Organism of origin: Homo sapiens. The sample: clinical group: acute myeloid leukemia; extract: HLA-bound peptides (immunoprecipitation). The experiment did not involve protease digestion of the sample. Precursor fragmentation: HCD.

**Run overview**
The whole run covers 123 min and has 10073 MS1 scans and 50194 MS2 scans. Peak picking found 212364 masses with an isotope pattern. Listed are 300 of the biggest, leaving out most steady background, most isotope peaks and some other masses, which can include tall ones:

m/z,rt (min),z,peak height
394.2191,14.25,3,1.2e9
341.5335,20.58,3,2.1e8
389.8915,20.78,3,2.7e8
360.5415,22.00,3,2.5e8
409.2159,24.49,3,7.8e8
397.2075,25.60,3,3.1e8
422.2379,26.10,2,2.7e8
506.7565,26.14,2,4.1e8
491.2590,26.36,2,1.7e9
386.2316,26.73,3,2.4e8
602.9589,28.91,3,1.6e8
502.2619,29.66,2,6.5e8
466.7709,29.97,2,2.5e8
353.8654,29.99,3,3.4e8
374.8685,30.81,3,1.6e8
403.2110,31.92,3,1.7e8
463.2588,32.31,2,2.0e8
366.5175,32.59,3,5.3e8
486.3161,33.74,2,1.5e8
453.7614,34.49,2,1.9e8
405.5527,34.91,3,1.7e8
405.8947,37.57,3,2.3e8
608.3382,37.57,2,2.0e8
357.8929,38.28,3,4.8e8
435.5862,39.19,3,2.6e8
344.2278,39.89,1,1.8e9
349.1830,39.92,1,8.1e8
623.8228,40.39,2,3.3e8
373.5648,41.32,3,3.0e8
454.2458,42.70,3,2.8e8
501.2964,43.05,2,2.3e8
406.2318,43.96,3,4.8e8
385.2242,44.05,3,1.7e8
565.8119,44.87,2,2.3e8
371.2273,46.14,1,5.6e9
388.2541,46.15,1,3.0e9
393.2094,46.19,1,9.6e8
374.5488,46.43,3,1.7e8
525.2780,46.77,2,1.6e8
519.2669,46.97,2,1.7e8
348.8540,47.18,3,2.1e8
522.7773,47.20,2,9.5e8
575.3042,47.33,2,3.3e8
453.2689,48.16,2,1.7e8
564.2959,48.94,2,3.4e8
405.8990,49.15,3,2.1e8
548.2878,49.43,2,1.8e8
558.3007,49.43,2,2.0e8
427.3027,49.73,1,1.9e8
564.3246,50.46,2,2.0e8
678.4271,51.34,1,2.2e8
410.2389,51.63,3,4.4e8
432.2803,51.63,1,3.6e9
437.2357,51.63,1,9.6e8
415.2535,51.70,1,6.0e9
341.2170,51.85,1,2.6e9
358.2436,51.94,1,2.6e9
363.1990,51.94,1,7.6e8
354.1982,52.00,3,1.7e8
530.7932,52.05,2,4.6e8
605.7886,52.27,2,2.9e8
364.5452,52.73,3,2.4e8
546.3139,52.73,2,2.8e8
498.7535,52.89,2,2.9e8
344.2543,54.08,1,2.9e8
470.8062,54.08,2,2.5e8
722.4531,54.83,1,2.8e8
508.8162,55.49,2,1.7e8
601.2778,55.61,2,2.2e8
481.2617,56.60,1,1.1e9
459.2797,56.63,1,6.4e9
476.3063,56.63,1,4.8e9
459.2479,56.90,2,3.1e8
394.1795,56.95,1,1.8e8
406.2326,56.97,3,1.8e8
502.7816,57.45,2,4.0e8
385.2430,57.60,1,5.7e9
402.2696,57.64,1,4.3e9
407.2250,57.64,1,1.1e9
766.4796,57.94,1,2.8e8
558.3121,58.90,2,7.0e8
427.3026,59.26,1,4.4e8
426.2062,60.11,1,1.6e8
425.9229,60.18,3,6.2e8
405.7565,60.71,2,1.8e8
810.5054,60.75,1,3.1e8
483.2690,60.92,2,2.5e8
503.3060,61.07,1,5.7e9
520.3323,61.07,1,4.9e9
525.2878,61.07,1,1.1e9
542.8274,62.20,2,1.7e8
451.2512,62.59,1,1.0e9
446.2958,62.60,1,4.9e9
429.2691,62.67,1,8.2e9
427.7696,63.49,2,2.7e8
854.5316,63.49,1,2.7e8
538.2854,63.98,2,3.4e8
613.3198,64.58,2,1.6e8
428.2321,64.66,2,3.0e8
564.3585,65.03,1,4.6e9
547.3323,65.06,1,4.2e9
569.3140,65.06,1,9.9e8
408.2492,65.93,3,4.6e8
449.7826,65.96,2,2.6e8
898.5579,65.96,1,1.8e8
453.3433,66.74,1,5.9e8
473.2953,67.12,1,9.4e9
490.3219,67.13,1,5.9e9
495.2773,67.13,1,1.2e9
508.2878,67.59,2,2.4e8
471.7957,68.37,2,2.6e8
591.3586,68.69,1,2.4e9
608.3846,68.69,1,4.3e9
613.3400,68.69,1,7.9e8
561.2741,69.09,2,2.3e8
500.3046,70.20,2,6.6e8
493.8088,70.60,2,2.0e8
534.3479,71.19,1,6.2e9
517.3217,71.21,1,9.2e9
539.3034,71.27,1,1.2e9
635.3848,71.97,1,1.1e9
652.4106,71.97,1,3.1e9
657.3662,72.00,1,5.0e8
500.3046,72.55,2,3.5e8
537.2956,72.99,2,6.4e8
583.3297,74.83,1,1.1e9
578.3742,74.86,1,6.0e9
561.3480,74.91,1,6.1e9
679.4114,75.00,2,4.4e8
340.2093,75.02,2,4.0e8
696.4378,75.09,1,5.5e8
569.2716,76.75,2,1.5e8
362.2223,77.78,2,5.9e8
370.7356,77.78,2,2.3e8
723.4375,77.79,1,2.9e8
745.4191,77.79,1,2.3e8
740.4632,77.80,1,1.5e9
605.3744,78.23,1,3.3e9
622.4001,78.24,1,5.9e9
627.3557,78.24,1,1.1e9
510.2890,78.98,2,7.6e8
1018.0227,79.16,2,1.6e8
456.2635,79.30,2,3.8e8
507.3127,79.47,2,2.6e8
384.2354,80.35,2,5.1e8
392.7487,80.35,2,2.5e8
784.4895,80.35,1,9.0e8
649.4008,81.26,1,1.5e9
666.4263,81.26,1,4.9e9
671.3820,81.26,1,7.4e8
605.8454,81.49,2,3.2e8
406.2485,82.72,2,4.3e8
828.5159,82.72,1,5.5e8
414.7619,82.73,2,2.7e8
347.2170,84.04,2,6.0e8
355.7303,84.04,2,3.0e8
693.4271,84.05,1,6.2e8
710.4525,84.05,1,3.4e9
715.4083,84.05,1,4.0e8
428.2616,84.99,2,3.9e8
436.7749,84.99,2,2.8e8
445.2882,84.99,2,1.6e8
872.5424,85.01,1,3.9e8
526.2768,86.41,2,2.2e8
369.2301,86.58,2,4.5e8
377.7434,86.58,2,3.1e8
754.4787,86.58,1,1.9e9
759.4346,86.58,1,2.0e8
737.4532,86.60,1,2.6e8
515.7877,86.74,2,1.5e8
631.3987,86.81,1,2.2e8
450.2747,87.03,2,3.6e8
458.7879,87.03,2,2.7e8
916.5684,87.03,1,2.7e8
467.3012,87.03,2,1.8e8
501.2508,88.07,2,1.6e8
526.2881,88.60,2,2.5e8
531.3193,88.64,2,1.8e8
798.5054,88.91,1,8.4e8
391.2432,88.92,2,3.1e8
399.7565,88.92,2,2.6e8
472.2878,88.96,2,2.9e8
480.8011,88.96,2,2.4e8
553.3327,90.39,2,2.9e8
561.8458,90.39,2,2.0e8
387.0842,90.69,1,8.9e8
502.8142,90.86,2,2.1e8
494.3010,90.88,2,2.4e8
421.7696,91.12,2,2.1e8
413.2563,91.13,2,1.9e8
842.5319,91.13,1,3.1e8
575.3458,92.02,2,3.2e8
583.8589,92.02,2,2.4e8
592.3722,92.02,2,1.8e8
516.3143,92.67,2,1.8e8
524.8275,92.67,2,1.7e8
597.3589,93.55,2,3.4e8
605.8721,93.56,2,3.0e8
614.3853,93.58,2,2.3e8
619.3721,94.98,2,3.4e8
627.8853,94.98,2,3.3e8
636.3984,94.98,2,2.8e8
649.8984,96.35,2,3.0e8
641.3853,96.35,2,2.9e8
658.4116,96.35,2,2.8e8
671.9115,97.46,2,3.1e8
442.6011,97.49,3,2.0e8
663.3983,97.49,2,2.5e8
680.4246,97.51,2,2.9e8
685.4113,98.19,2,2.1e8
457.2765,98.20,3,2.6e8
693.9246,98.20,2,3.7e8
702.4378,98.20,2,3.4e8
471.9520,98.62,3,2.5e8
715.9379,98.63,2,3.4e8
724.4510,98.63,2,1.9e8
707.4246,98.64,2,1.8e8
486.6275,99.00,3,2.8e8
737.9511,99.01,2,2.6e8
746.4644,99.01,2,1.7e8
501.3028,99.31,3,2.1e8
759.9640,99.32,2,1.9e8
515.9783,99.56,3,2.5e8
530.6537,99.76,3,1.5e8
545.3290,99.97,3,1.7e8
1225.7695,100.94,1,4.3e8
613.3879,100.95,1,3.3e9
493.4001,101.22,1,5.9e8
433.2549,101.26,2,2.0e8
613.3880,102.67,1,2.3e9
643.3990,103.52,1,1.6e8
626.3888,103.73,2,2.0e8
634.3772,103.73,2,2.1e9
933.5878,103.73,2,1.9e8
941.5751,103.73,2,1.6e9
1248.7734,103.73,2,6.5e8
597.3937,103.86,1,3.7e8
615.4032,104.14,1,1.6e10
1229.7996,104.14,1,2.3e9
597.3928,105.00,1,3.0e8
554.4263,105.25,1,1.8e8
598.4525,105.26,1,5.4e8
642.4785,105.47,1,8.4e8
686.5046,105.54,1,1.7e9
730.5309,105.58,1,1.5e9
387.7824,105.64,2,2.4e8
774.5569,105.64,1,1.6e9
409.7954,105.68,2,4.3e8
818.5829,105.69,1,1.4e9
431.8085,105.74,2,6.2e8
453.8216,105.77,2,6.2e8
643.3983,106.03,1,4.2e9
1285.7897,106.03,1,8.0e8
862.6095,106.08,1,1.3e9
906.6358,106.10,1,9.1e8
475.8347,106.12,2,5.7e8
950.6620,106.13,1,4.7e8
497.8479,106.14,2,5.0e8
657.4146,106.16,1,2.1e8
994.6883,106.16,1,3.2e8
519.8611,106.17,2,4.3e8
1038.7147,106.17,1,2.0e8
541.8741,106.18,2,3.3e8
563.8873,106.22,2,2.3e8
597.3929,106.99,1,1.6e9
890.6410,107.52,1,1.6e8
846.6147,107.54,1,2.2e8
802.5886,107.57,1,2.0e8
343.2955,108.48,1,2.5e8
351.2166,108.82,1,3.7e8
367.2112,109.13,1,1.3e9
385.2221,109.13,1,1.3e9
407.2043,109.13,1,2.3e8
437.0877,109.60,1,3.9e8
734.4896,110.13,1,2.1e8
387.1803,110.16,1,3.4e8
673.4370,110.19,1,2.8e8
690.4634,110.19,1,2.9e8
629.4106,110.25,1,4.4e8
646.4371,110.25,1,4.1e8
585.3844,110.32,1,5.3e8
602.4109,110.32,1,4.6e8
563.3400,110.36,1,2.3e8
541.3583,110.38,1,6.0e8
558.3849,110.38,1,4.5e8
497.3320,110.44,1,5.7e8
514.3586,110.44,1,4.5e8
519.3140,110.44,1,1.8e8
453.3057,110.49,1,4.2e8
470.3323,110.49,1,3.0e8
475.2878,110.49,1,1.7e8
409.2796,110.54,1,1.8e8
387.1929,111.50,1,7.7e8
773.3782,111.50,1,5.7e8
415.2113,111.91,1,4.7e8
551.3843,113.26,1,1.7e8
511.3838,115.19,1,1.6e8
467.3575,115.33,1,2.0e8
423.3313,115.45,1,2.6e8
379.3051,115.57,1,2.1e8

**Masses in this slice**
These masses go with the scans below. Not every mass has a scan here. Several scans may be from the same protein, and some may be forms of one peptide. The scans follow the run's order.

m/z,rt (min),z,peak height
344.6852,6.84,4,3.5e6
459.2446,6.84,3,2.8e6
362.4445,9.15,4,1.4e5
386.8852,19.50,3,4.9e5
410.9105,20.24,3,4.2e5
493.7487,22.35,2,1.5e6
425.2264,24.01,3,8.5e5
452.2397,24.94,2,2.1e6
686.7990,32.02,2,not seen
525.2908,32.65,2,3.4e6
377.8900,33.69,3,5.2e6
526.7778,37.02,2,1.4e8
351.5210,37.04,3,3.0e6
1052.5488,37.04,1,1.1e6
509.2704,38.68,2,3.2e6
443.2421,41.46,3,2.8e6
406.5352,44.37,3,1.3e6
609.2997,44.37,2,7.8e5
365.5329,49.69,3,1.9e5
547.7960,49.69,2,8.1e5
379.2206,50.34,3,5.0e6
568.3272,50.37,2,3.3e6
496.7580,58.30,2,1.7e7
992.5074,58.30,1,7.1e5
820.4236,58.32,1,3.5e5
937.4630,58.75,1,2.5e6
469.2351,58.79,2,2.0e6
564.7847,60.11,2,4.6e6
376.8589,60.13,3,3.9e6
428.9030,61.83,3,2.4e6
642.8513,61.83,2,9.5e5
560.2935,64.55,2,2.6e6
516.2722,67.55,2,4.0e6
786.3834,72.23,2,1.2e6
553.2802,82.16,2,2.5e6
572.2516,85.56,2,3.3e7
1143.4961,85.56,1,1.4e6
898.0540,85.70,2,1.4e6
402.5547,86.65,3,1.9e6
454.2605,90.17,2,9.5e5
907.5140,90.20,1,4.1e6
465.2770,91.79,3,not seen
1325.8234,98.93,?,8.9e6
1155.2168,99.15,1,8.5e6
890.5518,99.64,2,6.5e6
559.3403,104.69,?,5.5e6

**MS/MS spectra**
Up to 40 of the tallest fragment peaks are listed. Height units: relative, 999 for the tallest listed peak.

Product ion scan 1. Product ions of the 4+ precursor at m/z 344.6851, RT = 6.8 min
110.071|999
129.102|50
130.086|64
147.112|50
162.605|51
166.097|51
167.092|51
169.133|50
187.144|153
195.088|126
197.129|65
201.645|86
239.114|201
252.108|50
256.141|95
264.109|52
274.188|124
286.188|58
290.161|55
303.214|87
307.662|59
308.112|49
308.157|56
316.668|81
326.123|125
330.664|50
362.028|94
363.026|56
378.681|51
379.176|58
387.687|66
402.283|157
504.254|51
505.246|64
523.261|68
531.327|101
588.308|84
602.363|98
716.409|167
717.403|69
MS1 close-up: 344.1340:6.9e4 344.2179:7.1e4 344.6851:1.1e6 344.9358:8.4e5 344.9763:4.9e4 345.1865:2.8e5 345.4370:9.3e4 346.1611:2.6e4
Rank 1: HTINGHNAEVRK (99%)
Marked peaks:
ion	m/z
y1	147.112
y2	303.214
y3	402.283
y3²⁺	201.645
y4	531.327
y5	602.363
y6	716.409
b2	239.114
b5	523.261
b6²⁺	330.664
b7²⁺	387.687
y1-H2O	129.102
y1-NH3	130.086
y2-NH3	286.188
y9-NH3²⁺	504.254
b7-H2O²⁺	378.681
b7-NH3²⁺	379.176
int GH-CO	167.092
int GH	195.088
int HN	252.108
Imm-H	110.071

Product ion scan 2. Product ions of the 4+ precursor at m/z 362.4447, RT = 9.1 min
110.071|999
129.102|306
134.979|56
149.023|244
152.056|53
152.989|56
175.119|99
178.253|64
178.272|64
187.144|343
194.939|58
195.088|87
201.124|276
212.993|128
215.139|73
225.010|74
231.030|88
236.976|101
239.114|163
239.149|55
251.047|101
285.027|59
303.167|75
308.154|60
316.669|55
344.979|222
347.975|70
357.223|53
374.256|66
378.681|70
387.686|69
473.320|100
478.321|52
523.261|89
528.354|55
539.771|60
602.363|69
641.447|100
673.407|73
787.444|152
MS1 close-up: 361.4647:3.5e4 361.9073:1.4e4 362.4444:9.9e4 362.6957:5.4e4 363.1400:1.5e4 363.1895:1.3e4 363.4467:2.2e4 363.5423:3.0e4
Relative to scan 1, this peptide measures about 71.04 Da heavier. Shared peaks include that scan's b2, b5 and b7²⁺. Moved by the same mass: scan 1's y2 to 374.256 (y3 here), y3 to 473.320 (y4 here), y4 to 602.363 (y5 here), y6 to 787.444 (y7 here).
Rank 1: HTINGHNAEVRKA (99%)
Marked peaks:
ion	m/z
y3	374.256
y4	473.320
y5	602.363
y7	787.444
b2	239.114
b5	523.261
b7²⁺	387.686
y2-NH3	201.124
y3-NH3	357.223
y10-NH3²⁺	539.771
b7-H2O²⁺	378.681
int TI-CO	187.144
int GH	195.088
int TI	215.139
Imm-H	110.071

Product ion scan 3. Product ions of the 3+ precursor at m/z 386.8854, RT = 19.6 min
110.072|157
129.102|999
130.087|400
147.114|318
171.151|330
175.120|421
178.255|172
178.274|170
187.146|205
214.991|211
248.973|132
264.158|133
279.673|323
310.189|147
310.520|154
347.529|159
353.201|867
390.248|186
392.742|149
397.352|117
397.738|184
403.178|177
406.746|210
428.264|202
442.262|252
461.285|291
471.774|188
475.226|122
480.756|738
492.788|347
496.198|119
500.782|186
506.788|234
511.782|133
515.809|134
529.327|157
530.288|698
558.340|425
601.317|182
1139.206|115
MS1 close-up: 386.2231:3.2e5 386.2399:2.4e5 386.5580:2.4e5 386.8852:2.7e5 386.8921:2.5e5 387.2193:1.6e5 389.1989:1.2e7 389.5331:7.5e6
Rank 1: VVMRDPASKR (99%)
Marked peaks:
ion	m/z
y1	175.120
y3	390.248
y4	461.285
y5	558.340
y5²⁺	279.673
y8²⁺	480.756
y9²⁺	530.288
b5	601.317
a2	171.151
int MRD	403.178

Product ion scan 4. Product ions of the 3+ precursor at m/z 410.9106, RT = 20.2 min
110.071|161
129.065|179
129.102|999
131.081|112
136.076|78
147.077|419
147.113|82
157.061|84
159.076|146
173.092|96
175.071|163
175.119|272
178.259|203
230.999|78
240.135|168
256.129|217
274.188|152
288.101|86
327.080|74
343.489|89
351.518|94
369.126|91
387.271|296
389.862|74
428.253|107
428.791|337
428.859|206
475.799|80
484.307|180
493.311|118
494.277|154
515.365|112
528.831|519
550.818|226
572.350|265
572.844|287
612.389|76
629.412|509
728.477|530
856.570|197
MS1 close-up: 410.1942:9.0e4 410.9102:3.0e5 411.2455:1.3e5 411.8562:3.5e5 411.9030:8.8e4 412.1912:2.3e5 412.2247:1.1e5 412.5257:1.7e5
Rank 1: SSAEKVNKIVR (99%)
Marked peaks:
ion	m/z
y1	175.119
y2	274.188
y3	387.271
y4	515.365
y5	629.412
y6	728.477
y7	856.570
y7²⁺	428.791
y8²⁺	493.311
y9²⁺	528.831
y10²⁺	572.350
b2	175.071
y5-NH3	612.389
y8-H2O²⁺	484.307
b2-H2O	157.061
a2	147.077
int SA-CO	131.081
int SA	159.076
int AEKV	428.253

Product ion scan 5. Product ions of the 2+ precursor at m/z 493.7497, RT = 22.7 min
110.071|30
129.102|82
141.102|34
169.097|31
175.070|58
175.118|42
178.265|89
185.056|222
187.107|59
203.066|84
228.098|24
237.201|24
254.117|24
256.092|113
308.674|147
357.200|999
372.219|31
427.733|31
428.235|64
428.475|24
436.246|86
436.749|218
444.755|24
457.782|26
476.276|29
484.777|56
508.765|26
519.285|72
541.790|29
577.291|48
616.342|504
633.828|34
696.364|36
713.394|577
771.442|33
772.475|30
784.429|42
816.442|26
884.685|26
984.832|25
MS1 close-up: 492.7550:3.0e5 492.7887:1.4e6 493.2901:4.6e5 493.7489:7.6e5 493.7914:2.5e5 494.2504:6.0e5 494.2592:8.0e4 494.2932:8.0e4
Rank 1: DSAPPSSVAR (95%)
Marked peaks:
ion	m/z
y1	175.118
y5	519.285
y6	616.342
y6²⁺	308.674
y7	713.394
y7²⁺	357.200
y8	784.429
b2	203.066
y7-NH3	696.364
b2-H2O	185.056
b3-H2O	256.092
a2	175.070
int AP-CO	141.102
int AP	169.097
int SV	187.107

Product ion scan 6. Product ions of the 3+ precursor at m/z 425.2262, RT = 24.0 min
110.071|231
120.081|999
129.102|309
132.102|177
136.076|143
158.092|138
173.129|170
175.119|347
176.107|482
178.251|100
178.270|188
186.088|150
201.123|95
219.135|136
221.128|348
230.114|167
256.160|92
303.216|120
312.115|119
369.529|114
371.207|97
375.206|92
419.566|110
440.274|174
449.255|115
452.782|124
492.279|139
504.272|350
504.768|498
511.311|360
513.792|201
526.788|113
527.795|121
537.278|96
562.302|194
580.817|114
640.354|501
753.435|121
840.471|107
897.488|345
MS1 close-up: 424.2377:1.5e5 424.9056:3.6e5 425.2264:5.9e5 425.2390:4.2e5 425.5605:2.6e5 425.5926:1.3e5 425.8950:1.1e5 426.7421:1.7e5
Rank 1: FTQGSIEAHKR (99%)
Marked peaks:
ion	m/z
y1	175.119
y2	303.216
y3	440.274
y4	511.311
y4²⁺	256.160
y5	640.354
y6	753.435
y7	840.471
y8	897.488
y8²⁺	449.255
y1-NH3	158.092
y9-H2O²⁺	504.272
y9-NH3²⁺	504.768
a2	221.128
int SI-CO	173.129
int QG	186.088
int SI	201.123
int TQ	230.114
Imm-H	110.071
Imm-F	120.081

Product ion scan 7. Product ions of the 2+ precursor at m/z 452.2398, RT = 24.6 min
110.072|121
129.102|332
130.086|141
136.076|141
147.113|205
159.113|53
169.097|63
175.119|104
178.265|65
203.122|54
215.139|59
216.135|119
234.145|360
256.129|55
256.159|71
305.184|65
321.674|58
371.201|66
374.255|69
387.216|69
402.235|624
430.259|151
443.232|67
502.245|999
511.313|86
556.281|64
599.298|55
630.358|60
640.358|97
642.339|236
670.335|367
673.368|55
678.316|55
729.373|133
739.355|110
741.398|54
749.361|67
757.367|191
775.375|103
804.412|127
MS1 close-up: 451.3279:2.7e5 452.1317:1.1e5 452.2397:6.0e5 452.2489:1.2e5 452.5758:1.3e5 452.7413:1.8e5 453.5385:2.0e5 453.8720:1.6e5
Rank 1: VMRDPASK (99%)
Marked peaks:
ion	m/z
y1	147.113
y2	234.145
y3	305.184
y4	402.235
y6	673.368
b3	387.216
b4	502.245
b5	599.298
b6	670.335
b7	757.367
y1-H2O	129.102
y1-NH3	130.086
y2-H2O	216.135
b7-H2O	739.355
a2	203.122
a6	642.339
a7	729.373
precursor-H2O²⁺	443.232
int PA	169.097
int PAS	256.129

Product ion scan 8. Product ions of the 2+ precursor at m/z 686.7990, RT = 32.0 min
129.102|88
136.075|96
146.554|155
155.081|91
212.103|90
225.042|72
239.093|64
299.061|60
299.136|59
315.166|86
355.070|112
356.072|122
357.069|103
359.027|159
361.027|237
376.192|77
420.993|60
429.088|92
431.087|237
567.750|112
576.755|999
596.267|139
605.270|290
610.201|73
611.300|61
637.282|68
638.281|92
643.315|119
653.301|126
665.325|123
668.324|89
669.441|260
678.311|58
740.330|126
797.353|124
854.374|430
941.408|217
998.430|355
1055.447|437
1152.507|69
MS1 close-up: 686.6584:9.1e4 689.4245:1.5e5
Rank 1: YGPGGSGGSGGYGGRS (99%)
Marked peaks:
ion	m/z
y4	376.192
y7	653.301
y8	740.330
y9	797.353
y10	854.374
y11	941.408
y12	998.430
y13	1055.447
y14	1152.507
y14²⁺	576.755
y15²⁺	605.270
y14-H2O²⁺	567.750
y15-H2O²⁺	596.267
int GP	155.081
int GPG	212.103
int PGGS	299.136
Imm-Y	136.075

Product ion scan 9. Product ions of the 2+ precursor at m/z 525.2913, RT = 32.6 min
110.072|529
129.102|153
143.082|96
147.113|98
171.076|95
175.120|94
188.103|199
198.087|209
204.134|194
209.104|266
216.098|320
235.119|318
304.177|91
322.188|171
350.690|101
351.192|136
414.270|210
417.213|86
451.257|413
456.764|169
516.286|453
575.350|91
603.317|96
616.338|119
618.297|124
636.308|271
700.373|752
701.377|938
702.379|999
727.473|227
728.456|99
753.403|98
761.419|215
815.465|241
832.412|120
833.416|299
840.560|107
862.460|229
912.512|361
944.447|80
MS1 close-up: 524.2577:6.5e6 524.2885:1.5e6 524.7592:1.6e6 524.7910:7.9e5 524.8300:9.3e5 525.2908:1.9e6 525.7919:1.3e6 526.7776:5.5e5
Rank 1: HPSTVNPLGK (99%)
Marked peaks:
ion	m/z
y1	147.113
y2	204.134
y4	414.270
y8	815.465
y9	912.512
y9²⁺	456.764
b2	235.119
b6	636.308
y1-H2O	129.102
b6-H2O	618.297
precursor-H2O²⁺	516.286
Imm-H	110.072

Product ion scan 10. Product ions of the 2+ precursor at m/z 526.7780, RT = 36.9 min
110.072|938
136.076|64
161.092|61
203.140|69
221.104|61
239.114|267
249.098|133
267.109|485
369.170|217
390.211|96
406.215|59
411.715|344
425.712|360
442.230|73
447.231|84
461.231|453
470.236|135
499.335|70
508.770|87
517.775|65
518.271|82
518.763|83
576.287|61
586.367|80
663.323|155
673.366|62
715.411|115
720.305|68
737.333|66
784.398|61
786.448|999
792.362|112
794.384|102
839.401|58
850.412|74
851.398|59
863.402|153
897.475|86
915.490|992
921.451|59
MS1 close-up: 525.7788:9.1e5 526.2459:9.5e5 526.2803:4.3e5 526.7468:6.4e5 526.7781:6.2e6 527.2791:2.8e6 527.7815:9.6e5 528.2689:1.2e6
Rank 1: HEAERNIAL (99%)
Marked peaks:
ion	m/z
y2	203.140
y5	586.367
y6	715.411
y7	786.448
y8	915.490
b2	267.109
b6	737.333
b6²⁺	369.170
b7	850.412
b7²⁺	425.712
b8	921.451
b8²⁺	461.231
y8-H2O	897.475
b2-H2O	249.098
b6-NH3	720.305
a2	239.114
precursor-H2O²⁺	517.775
Imm-H	110.072
Likely also present: TSAESWGTGR, 2+, precursor 526.24. Ions: y4 390.211, y5 576.287, y6 663.323, y7 792.362, y8 863.402

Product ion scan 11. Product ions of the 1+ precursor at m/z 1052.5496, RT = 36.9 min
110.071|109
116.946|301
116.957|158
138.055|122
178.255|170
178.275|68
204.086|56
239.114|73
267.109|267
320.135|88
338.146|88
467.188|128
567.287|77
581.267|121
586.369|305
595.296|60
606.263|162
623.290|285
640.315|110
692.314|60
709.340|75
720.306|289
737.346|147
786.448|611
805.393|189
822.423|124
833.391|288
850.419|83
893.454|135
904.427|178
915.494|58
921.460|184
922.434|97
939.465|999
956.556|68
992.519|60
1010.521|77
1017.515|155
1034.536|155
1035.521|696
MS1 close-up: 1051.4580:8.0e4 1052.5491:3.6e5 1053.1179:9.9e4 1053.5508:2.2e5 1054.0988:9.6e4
The same neutral mass as scan 10, at another charge and at about the same time. The peaks in common include that scan's b2, b7, b8, y5, y7 and y8.
Rank 1: HEAERNIAL (99%)
Marked peaks:
ion	m/z
y5	586.369
y7	786.448
y8	915.494
b2	267.109
b3	338.146
b4	467.188
b5	623.290
b7	850.419
b8	921.460
b5-NH3	606.263
b6-NH3	720.306
b7-NH3	833.391
b8-NH3	904.427
a2	239.114
a5	595.296
a7	822.423
precursor-H2O	1034.536
precursor-NH3	1035.521
Imm-H	110.071

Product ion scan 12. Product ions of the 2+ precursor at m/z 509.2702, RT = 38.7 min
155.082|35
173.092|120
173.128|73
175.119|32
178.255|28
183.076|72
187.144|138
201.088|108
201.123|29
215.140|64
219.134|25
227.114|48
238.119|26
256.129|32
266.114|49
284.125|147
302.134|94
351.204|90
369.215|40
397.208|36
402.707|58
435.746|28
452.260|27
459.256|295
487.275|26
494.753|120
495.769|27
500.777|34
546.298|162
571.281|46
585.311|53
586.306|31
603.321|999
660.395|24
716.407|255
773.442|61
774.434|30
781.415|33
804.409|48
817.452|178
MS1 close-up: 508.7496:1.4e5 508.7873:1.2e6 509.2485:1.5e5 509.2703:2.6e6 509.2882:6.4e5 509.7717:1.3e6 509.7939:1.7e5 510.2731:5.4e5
Rank 1: EATLGSGNLR (99%)
Marked peaks:
ion	m/z
y1	175.119
y5	546.298
y6	603.321
y7	716.407
y8	817.452
b2	201.088
b3	302.134
y6-H2O	585.311
y9-H2O²⁺	435.746
b2-H2O	183.076
b3-H2O	284.125
b4-H2O	397.208
a2	173.092
int TL-CO	187.144
int TL	215.140

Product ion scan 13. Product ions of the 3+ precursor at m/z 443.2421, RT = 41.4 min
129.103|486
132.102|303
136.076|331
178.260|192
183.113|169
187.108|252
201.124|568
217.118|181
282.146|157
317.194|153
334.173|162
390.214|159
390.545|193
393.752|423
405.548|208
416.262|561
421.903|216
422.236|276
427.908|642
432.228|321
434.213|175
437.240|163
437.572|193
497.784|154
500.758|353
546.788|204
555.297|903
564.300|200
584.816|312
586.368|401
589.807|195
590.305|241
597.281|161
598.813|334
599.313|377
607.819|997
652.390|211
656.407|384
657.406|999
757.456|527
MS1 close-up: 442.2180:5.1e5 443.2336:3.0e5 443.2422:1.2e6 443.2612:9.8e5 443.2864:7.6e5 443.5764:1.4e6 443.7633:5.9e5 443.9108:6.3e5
Rank 1: NRYYLRKDSL (99%)
Marked peaks:
ion	m/z
y1	132.102
b3	434.213
b4	597.281
b7²⁺	497.784
b8²⁺	555.297
b9²⁺	598.813
y2-H2O	201.124
b8-NH3²⁺	546.788
b9-H2O²⁺	589.807
b9-NH3²⁺	590.305
precursor-H2O³⁺	437.240
precursor-NH3³⁺	437.572
Imm-Y	136.076
b9²⁺+i	599.313
Likely also present: EVAGIVAAR, 2+, precursor 443.26. Ions: y3 317.194, y4 416.262, y6 586.368, y7 657.406

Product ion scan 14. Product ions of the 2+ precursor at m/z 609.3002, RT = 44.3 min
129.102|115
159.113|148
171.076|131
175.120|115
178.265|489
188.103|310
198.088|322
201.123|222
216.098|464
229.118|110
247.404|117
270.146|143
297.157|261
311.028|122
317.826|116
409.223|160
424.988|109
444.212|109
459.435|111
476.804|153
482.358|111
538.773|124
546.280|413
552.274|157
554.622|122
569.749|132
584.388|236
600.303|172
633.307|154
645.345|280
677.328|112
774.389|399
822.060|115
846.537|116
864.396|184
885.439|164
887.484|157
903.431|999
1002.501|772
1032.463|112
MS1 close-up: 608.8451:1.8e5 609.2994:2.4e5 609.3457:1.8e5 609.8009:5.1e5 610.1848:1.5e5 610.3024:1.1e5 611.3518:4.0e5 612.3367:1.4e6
Rank 1: NTVEEVHSRF (99%)
Marked peaks:
ion	m/z
y3	409.223
y4	546.280
y5	645.345
y6	774.389
y7	903.431
y8	1002.501
y9²⁺	552.274
b2	216.098
b4	444.212
b2-H2O	198.088
b3-H2O	297.157
a2	188.103
precursor-H2O²⁺	600.303
int TV	201.123
int VE	229.118

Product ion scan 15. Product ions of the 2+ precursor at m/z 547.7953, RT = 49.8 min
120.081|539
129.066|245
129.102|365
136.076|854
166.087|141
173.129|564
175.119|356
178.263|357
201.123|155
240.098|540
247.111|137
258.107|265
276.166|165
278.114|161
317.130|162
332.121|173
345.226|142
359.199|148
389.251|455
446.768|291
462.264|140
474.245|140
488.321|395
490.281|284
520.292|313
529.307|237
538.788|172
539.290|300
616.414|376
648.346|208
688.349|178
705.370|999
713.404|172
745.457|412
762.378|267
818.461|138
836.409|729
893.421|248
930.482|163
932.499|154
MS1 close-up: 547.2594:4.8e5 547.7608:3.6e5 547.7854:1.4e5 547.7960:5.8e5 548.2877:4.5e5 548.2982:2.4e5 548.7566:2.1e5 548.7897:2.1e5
Rank 1: DSFEKVTLR (99%)
Marked peaks:
ion	m/z
y1	175.119
y3	389.251
y4	488.321
y5	616.414
y6	745.457
y7²⁺	446.768
y8²⁺	490.281
b3-H2O	332.121
precursor-H2O²⁺	538.788
precursor-NH3²⁺	539.290
Imm-F	120.081

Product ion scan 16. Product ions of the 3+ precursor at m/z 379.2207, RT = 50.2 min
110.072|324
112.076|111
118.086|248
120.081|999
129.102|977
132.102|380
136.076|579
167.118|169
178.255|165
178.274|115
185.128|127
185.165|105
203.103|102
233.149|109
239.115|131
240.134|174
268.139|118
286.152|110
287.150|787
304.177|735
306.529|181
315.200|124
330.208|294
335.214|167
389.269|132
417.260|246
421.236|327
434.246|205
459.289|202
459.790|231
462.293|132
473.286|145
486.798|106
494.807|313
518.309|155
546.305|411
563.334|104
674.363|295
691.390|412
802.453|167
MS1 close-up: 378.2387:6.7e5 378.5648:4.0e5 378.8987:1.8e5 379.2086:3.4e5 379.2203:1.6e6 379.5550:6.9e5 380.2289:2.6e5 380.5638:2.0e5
Rank 1: FRIEQKTTL (99%)
Marked peaks:
ion	m/z
y1	132.102
y2	233.149
y4	462.293
b2	304.177
b3	417.260
b4	546.305
b5	674.363
b6	802.453
b2-NH3	287.150
a3	389.269
a4	518.309
int TT	203.103
Imm-F	120.081

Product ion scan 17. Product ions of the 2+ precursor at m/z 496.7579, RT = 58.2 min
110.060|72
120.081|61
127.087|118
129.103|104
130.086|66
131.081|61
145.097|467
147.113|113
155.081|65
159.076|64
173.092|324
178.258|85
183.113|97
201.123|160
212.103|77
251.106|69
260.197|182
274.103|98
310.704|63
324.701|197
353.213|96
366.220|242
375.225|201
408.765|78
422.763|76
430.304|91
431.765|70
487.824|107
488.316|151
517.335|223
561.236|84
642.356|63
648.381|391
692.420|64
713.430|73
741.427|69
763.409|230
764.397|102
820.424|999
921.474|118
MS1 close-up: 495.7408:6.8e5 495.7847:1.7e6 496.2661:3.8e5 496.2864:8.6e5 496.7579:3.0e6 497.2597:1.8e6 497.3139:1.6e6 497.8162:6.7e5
Rank 1: ATGDMSGLLK (99%)
Marked peaks:
ion	m/z
y1	147.113
y2	260.197
y4	430.304
y5	517.335
y6	648.381
y7	763.409
y8	820.424
y9	921.474
b2	173.092
y1-H2O	129.103
y1-NH3	130.086
b2-H2O	155.081
b3-H2O	212.103
a2	145.097
int TG-CO	131.081
int TG	159.076
int TGD	274.103

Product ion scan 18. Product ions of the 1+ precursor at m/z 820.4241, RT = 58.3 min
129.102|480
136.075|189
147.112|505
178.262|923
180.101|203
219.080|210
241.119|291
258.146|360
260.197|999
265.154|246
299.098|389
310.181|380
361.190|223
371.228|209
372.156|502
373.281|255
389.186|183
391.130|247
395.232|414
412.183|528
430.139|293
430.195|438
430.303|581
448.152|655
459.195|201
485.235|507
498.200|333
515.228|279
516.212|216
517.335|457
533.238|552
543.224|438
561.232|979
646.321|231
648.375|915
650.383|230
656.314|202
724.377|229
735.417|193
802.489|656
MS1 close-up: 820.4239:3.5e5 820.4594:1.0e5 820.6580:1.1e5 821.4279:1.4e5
Compared with scan 17, the neutral mass is about 172.08 Da lighter. Recurring here: scan 17's y1, y2, y4, y5 and y6.
Rank 1: GDMSGLLK (99%)
Marked peaks:
ion	m/z
y1	147.112
y2	260.197
y3	373.281
y4	430.303
y5	517.335
y6	648.375
b4	391.130
b5	448.152
b6	561.232
y1-H2O	129.102
b5-H2O	430.139
b6-H2O	543.224
b7-H2O	656.314
a6	533.238
int SGL	258.146
int SGLL	371.228
int MSGL	389.186

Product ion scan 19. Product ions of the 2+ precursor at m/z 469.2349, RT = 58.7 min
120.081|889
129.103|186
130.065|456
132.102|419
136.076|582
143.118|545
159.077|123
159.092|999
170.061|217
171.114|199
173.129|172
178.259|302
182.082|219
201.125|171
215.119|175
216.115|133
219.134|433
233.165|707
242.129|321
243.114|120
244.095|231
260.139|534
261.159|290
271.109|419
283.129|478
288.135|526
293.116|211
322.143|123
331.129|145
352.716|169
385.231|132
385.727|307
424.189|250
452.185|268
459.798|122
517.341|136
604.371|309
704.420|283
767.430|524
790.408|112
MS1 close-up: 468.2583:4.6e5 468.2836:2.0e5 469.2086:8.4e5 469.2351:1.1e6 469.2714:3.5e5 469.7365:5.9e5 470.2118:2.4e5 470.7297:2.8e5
Rank 1: FIDQSQSL (95%)
Marked peaks:
ion	m/z
y1	132.102
y2	219.134
y7	790.408
b2	261.159
y2-H2O	201.125
a2	233.165
Imm-F	120.081

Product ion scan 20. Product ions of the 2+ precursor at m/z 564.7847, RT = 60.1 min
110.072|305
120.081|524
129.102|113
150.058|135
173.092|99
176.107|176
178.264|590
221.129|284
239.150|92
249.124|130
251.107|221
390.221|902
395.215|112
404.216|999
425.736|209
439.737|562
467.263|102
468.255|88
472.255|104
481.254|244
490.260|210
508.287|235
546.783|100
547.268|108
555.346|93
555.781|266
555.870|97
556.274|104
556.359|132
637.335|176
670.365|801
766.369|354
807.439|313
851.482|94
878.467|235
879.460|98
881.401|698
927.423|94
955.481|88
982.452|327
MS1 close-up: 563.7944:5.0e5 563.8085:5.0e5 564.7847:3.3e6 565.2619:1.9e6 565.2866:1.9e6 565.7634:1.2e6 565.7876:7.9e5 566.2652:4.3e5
Rank 1: VRLWDHATM (99%)
Marked peaks:
ion	m/z
y1	150.058
y2	251.107
b4	555.346
b5	670.365
b6	807.439
b6²⁺	404.216
b7	878.467
b7²⁺	439.737
b8²⁺	490.260
b2-NH3	239.150
b6-H2O²⁺	395.215
b8-H2O²⁺	481.254
precursor-H2O²⁺	555.781
precursor-NH3²⁺	556.274
int AT	173.092
Imm-H	110.072

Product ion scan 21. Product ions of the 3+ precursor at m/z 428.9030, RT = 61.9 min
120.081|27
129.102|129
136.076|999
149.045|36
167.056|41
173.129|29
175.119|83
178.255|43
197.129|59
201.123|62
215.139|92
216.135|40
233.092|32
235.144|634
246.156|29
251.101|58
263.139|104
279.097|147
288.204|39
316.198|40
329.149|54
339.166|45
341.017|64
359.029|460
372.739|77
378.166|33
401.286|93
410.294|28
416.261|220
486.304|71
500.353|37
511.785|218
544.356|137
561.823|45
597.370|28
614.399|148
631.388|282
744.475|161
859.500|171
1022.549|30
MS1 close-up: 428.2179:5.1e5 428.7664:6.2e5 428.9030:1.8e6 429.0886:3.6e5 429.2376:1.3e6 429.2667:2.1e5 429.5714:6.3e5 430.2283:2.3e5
Rank 1: YVYDLSKGLAR (99%)
Marked peaks:
ion	m/z
y1	175.119
y2	246.156
y4	416.261
y5	544.356
y6	631.388
y6²⁺	316.198
y7	744.475
y7²⁺	372.739
y8	859.500
y9²⁺	511.785
b2	263.139
a2	235.144
int LS-CO	173.129
int LS	201.123
int SK	216.135
int YD-CO	251.101
int YD	279.097
int VYD	378.166
Imm-Y	136.076

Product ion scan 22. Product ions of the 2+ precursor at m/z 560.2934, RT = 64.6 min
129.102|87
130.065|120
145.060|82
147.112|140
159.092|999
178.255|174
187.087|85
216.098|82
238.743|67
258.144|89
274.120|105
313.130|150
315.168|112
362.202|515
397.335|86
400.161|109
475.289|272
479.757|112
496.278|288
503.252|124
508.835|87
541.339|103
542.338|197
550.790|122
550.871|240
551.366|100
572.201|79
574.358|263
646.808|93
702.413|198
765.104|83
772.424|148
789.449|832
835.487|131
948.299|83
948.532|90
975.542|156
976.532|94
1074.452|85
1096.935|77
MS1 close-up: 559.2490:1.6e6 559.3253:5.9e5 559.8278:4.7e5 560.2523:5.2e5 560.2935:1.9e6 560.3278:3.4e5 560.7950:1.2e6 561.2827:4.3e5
Rank 1: GSWSQVLSQK (99%)
Marked peaks:
ion	m/z
y1	147.112
y3	362.202
y4	475.289
y5	574.358
y6	702.413
y7	789.449
y8	975.542
b2	145.060
y1-H2O	129.102
y2-NH3	258.144
y7-NH3	772.424
y8-NH3²⁺	479.757
b3-H2O	313.130
b4-H2O	400.161
int SQ	216.098
int SW	274.120
int SQV	315.168
Imm-W	159.092

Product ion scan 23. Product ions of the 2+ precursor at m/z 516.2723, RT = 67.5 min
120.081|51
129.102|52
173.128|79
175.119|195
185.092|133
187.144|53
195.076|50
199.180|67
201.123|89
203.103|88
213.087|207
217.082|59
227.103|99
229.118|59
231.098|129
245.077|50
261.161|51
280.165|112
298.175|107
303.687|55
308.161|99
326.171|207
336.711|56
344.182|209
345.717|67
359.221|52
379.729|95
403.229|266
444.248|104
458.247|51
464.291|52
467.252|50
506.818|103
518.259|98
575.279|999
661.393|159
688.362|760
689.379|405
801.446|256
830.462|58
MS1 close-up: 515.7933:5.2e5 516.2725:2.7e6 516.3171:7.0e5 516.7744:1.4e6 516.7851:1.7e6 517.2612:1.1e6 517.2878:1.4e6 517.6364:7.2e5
Rank 1: ETILGDIDR (99%)
Marked peaks:
ion	m/z
y1	175.119
y3	403.229
y4	518.259
y5	575.279
y6	688.362
y7	801.446
b2	231.098
b3	344.182
b2-H2O	213.087
b3-H2O	326.171
a2	203.103
int DI-CO	201.123
int DI	229.118

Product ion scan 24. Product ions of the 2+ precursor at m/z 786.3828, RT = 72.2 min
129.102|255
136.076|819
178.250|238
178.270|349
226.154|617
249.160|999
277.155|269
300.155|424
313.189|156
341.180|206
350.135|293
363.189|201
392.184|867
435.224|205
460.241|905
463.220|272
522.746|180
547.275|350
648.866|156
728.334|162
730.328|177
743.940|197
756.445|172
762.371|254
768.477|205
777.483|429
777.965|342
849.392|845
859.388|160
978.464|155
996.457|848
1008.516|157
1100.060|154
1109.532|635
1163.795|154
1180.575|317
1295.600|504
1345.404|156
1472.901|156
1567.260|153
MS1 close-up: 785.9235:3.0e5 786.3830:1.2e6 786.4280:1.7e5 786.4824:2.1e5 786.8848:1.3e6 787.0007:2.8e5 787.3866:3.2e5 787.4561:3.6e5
Rank 1: LYDALFSSQSPKDT (99%)
Marked peaks:
ion	m/z
y3	363.189
y4	460.241
y5	547.275
y7	762.371
y8	849.392
y9	996.457
y10	1109.532
y11	1180.575
y12	1295.600
b2	277.155
b3	392.184
b4	463.220
y9-H2O	978.464
a2	249.160
a4	435.224
int PK	226.154
int DAL	300.155
int SPK	313.189
int PKD	341.180
int YDA	350.135
Imm-Y	136.076

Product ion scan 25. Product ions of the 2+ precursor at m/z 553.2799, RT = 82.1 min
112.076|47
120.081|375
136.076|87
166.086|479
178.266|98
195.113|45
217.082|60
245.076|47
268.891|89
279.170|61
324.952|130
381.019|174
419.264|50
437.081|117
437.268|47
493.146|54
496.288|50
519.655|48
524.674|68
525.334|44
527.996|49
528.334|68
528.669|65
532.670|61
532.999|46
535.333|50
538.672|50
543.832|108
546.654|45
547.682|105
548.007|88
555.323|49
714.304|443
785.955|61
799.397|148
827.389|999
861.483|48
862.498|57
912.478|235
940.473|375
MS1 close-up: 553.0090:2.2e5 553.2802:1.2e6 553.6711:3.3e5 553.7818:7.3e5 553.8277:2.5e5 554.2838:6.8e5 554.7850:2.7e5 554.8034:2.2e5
Rank 1: DESRPELIF (98%)
Marked peaks:
ion	m/z
y1	166.086
y2	279.170
y7	861.483
b2	245.076
b6	714.304
b7	827.389
b8	940.473
a2	217.082
a7	799.397
a8	912.478
int RPEL	496.288
Imm-F	120.081

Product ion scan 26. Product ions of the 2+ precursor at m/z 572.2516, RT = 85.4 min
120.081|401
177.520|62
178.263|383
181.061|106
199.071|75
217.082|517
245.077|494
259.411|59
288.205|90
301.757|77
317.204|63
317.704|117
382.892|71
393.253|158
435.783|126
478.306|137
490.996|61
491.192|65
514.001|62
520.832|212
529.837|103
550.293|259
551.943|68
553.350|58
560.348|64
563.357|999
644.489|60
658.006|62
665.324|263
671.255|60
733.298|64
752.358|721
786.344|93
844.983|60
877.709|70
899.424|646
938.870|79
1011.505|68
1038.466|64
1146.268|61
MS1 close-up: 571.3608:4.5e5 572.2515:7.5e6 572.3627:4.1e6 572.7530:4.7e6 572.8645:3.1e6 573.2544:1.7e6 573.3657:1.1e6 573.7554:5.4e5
Rank 1: DEFSDFDRL (99%)
Marked peaks:
ion	m/z
y2	288.205
y4	550.293
y5	665.324
y6	752.358
y7	899.424
b2	245.077
a2	217.082
Imm-F	120.081

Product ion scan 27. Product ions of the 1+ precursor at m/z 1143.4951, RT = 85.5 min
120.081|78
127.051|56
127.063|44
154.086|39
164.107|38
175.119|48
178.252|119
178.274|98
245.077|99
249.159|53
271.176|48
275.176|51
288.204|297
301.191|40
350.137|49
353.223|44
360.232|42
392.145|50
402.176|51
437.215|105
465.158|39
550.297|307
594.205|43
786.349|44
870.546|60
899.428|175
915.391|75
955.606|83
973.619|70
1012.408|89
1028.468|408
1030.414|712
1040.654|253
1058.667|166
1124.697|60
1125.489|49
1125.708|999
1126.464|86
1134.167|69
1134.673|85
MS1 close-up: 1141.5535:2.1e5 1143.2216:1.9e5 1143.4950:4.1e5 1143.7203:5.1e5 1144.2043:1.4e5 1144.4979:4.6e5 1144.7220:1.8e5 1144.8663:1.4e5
The same neutral mass as scan 26, in a different charge state and at about the same time. The peaks in common include that scan's b2, y2, y4 and y7.
Rank 1: DEFSDFDRL (99%)
Marked peaks:
ion	m/z
y2	288.204
y4	550.297
y7	899.428
y8	1028.468
b2	245.077
b3	392.145
b5	594.205
b8	1012.408
precursor-H2O	1125.489
precursor-NH3	1126.464
int FSD	350.137
Imm-F	120.081

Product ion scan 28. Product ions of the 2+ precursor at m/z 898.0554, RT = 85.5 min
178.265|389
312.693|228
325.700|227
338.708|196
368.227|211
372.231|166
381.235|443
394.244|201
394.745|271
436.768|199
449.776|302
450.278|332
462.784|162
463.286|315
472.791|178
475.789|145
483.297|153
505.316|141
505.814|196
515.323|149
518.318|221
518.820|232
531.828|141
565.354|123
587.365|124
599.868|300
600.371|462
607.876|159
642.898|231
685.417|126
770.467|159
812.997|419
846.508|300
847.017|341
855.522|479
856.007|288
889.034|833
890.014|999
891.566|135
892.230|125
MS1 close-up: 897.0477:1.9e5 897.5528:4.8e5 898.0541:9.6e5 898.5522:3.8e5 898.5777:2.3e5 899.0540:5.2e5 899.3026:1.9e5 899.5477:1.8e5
Rank 1: no confident match

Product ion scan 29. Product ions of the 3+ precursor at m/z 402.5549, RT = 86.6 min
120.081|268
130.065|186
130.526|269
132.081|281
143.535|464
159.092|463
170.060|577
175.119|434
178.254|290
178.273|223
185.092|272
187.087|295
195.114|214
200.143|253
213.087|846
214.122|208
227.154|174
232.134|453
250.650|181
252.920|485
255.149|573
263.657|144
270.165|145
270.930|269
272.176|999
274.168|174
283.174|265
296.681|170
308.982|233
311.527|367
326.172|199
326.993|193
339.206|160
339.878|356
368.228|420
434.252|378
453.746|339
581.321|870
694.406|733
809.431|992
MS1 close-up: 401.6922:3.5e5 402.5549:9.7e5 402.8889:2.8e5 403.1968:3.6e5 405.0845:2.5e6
Rank 1: WIPDLFMKR (99%)
Marked peaks:
ion	m/z
y1	175.119
y3	434.252
y4	581.321
y5	694.406
y6	809.431
y7²⁺	453.746
a2	272.176
int IPD	326.172
Imm-F	120.081
Imm-W	159.092

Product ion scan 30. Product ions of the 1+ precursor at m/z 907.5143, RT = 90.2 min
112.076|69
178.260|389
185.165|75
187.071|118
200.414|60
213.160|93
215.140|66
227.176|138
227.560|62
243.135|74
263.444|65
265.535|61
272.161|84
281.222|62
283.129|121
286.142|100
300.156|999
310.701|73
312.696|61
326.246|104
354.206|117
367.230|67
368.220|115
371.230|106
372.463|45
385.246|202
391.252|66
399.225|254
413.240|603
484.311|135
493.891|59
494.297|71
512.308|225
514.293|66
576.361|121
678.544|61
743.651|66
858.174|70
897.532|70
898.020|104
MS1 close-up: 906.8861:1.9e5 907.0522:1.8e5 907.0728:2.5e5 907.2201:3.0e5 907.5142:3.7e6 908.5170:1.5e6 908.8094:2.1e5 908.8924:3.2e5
Rank 1: GEILVITY (98%)
Marked peaks:
ion	m/z
y2	283.129
b2	187.071
b3	300.156
b4	413.240
b5	512.308
b5-H2O	494.297
a3	272.161
a4	385.246
a5	484.311
int LV-CO	185.165
int LV	213.160
int IT	215.140
int IL	227.176
int EI	243.135
int ILV	326.246

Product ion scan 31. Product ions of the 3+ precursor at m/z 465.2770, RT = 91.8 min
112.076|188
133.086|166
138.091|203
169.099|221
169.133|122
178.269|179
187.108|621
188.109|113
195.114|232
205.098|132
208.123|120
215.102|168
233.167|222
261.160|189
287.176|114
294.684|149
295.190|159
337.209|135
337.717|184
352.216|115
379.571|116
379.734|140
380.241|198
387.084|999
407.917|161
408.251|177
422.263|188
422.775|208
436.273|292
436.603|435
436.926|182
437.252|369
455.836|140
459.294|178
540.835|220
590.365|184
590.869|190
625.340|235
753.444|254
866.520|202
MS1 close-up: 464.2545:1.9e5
Rank 1: DVVTLLKEAIHR (90%)
Marked peaks:
ion	m/z
y5	625.340
y6	753.444
y7	866.520
y9²⁺	540.835
y10²⁺	590.365
b2	215.102
a2	187.108
a2+i	188.109
y10²⁺+i	590.869

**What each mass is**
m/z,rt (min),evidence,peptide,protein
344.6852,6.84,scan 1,HTINGHNAEVRK,HNRNPA2B1
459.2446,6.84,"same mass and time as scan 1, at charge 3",HTINGHNAEVRK,HNRNPA2B1
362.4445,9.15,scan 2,HTINGHNAEVRKA,HNRNPA2B1
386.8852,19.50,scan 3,VVMRDPASKR,HNRNPA2B1
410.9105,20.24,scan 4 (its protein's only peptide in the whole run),SSAEKVNKIVR,C9orf72 (rests on one peptide)
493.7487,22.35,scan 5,DSAPPSSVAR,GTPBP4
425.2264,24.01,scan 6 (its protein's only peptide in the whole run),FTQGSIEAHKR,DPP3 (rests on one peptide)
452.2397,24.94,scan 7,VMRDPASK,HNRNPA2B1
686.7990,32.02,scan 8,YGPGGSGGSGGYGGRS,HNRNPA2B1
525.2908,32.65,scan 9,HPSTVNPLGK,TFDP1
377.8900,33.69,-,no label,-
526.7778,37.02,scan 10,HEAERNIAL,RGPD3 (or a close relative)
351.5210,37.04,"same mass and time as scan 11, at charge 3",HEAERNIAL,RGPD3 (or a close relative)
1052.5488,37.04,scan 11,HEAERNIAL,RGPD3 (or a close relative)
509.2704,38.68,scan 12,EATLGSGNLR,MOB1A (or a close relative)
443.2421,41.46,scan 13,NRYYLRKDSL,ATG2B
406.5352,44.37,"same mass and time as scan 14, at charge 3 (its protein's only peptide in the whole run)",NTVEEVHSRF,SERPINB1 (rests on one peptide)
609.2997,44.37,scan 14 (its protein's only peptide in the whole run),NTVEEVHSRF,SERPINB1 (rests on one peptide)
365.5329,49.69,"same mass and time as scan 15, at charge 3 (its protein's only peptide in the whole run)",DSFEKVTLR,ZNF675 (rests on one peptide)
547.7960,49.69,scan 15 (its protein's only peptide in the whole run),DSFEKVTLR,ZNF675 (rests on one peptide)
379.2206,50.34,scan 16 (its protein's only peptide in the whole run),FRIEQKTTL,POLK (rests on one peptide)
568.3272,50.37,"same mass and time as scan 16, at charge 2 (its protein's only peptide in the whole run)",FRIEQKTTL,POLK (rests on one peptide)
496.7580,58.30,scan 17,ATGDMSGLLK,AAMP
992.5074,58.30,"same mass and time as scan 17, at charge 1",ATGDMSGLLK,AAMP
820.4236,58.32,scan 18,GDMSGLLK,AAMP
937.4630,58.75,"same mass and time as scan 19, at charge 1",FIDQSQSL,RRM1
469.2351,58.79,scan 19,FIDQSQSL,RRM1
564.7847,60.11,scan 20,VRLWDHATM,STRAP
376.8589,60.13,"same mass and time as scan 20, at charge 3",VRLWDHATM,STRAP
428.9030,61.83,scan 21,YVYDLSKGLAR,DESI1
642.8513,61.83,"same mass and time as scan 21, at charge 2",YVYDLSKGLAR,DESI1
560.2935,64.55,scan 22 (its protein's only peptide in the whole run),GSWSQVLSQK,FTSJ1 (rests on one peptide)
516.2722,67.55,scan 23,ETILGDIDR,CRNKL1
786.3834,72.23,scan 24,LYDALFSSQSPKDT,RGPD3 (or a close relative)
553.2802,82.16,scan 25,DESRPELIF,ATG2B
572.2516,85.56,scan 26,DEFSDFDRL,EPN1
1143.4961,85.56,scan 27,DEFSDFDRL,EPN1
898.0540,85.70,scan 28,no label,-
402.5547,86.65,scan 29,WIPDLFMKR,RRM1
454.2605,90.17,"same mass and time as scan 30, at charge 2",GEILVITY,STRAP
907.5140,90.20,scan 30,GEILVITY,STRAP
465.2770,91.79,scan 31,DVVTLLKEAIHR,HK2
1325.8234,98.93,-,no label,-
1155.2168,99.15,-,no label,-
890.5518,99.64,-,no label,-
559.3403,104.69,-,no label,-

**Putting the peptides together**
- Scans 1, 2, 3, 7 and 8: 5 peptides of Heterogeneous nuclear ribonucleoproteins A2/B1 (HNRNPA2B1, P22626). These scans cover residues 51-60, 175-187 and 336-351 of its 353 residues.
- Scans 10, 11 and 24: 2 peptides of RanBP2-like and GRIP domain-containing protein 3 (RGPD3, A6NKT7). These scans cover residues 189-197 and 386-399 of its 1758 residues. Each could also come from a close relative.
- Scans 13 and 25: 2 peptides of Autophagy-related protein 2 homolog B (ATG2B, Q96BY7). These scans cover residues 371-380 and 499-507 of its 2078 residues.
- Scans 17 and 18: 2 peptides of Angio-associated migratory cell protein (AAMP, Q13685). These scans cover residues 150-159 of its 434 residues.
- Scans 19 and 29: 2 peptides of Ribonucleoside-diphosphate reductase large subunit (RRM1, P23921). These scans cover residues 333-341 and 701-708 of its 792 residues.
- Scans 20 and 30: 2 peptides of Serine-threonine kinase receptor-associated protein (STRAP, Q9Y3F4). These scans cover residues 166-174 and 195-202 of its 350 residues.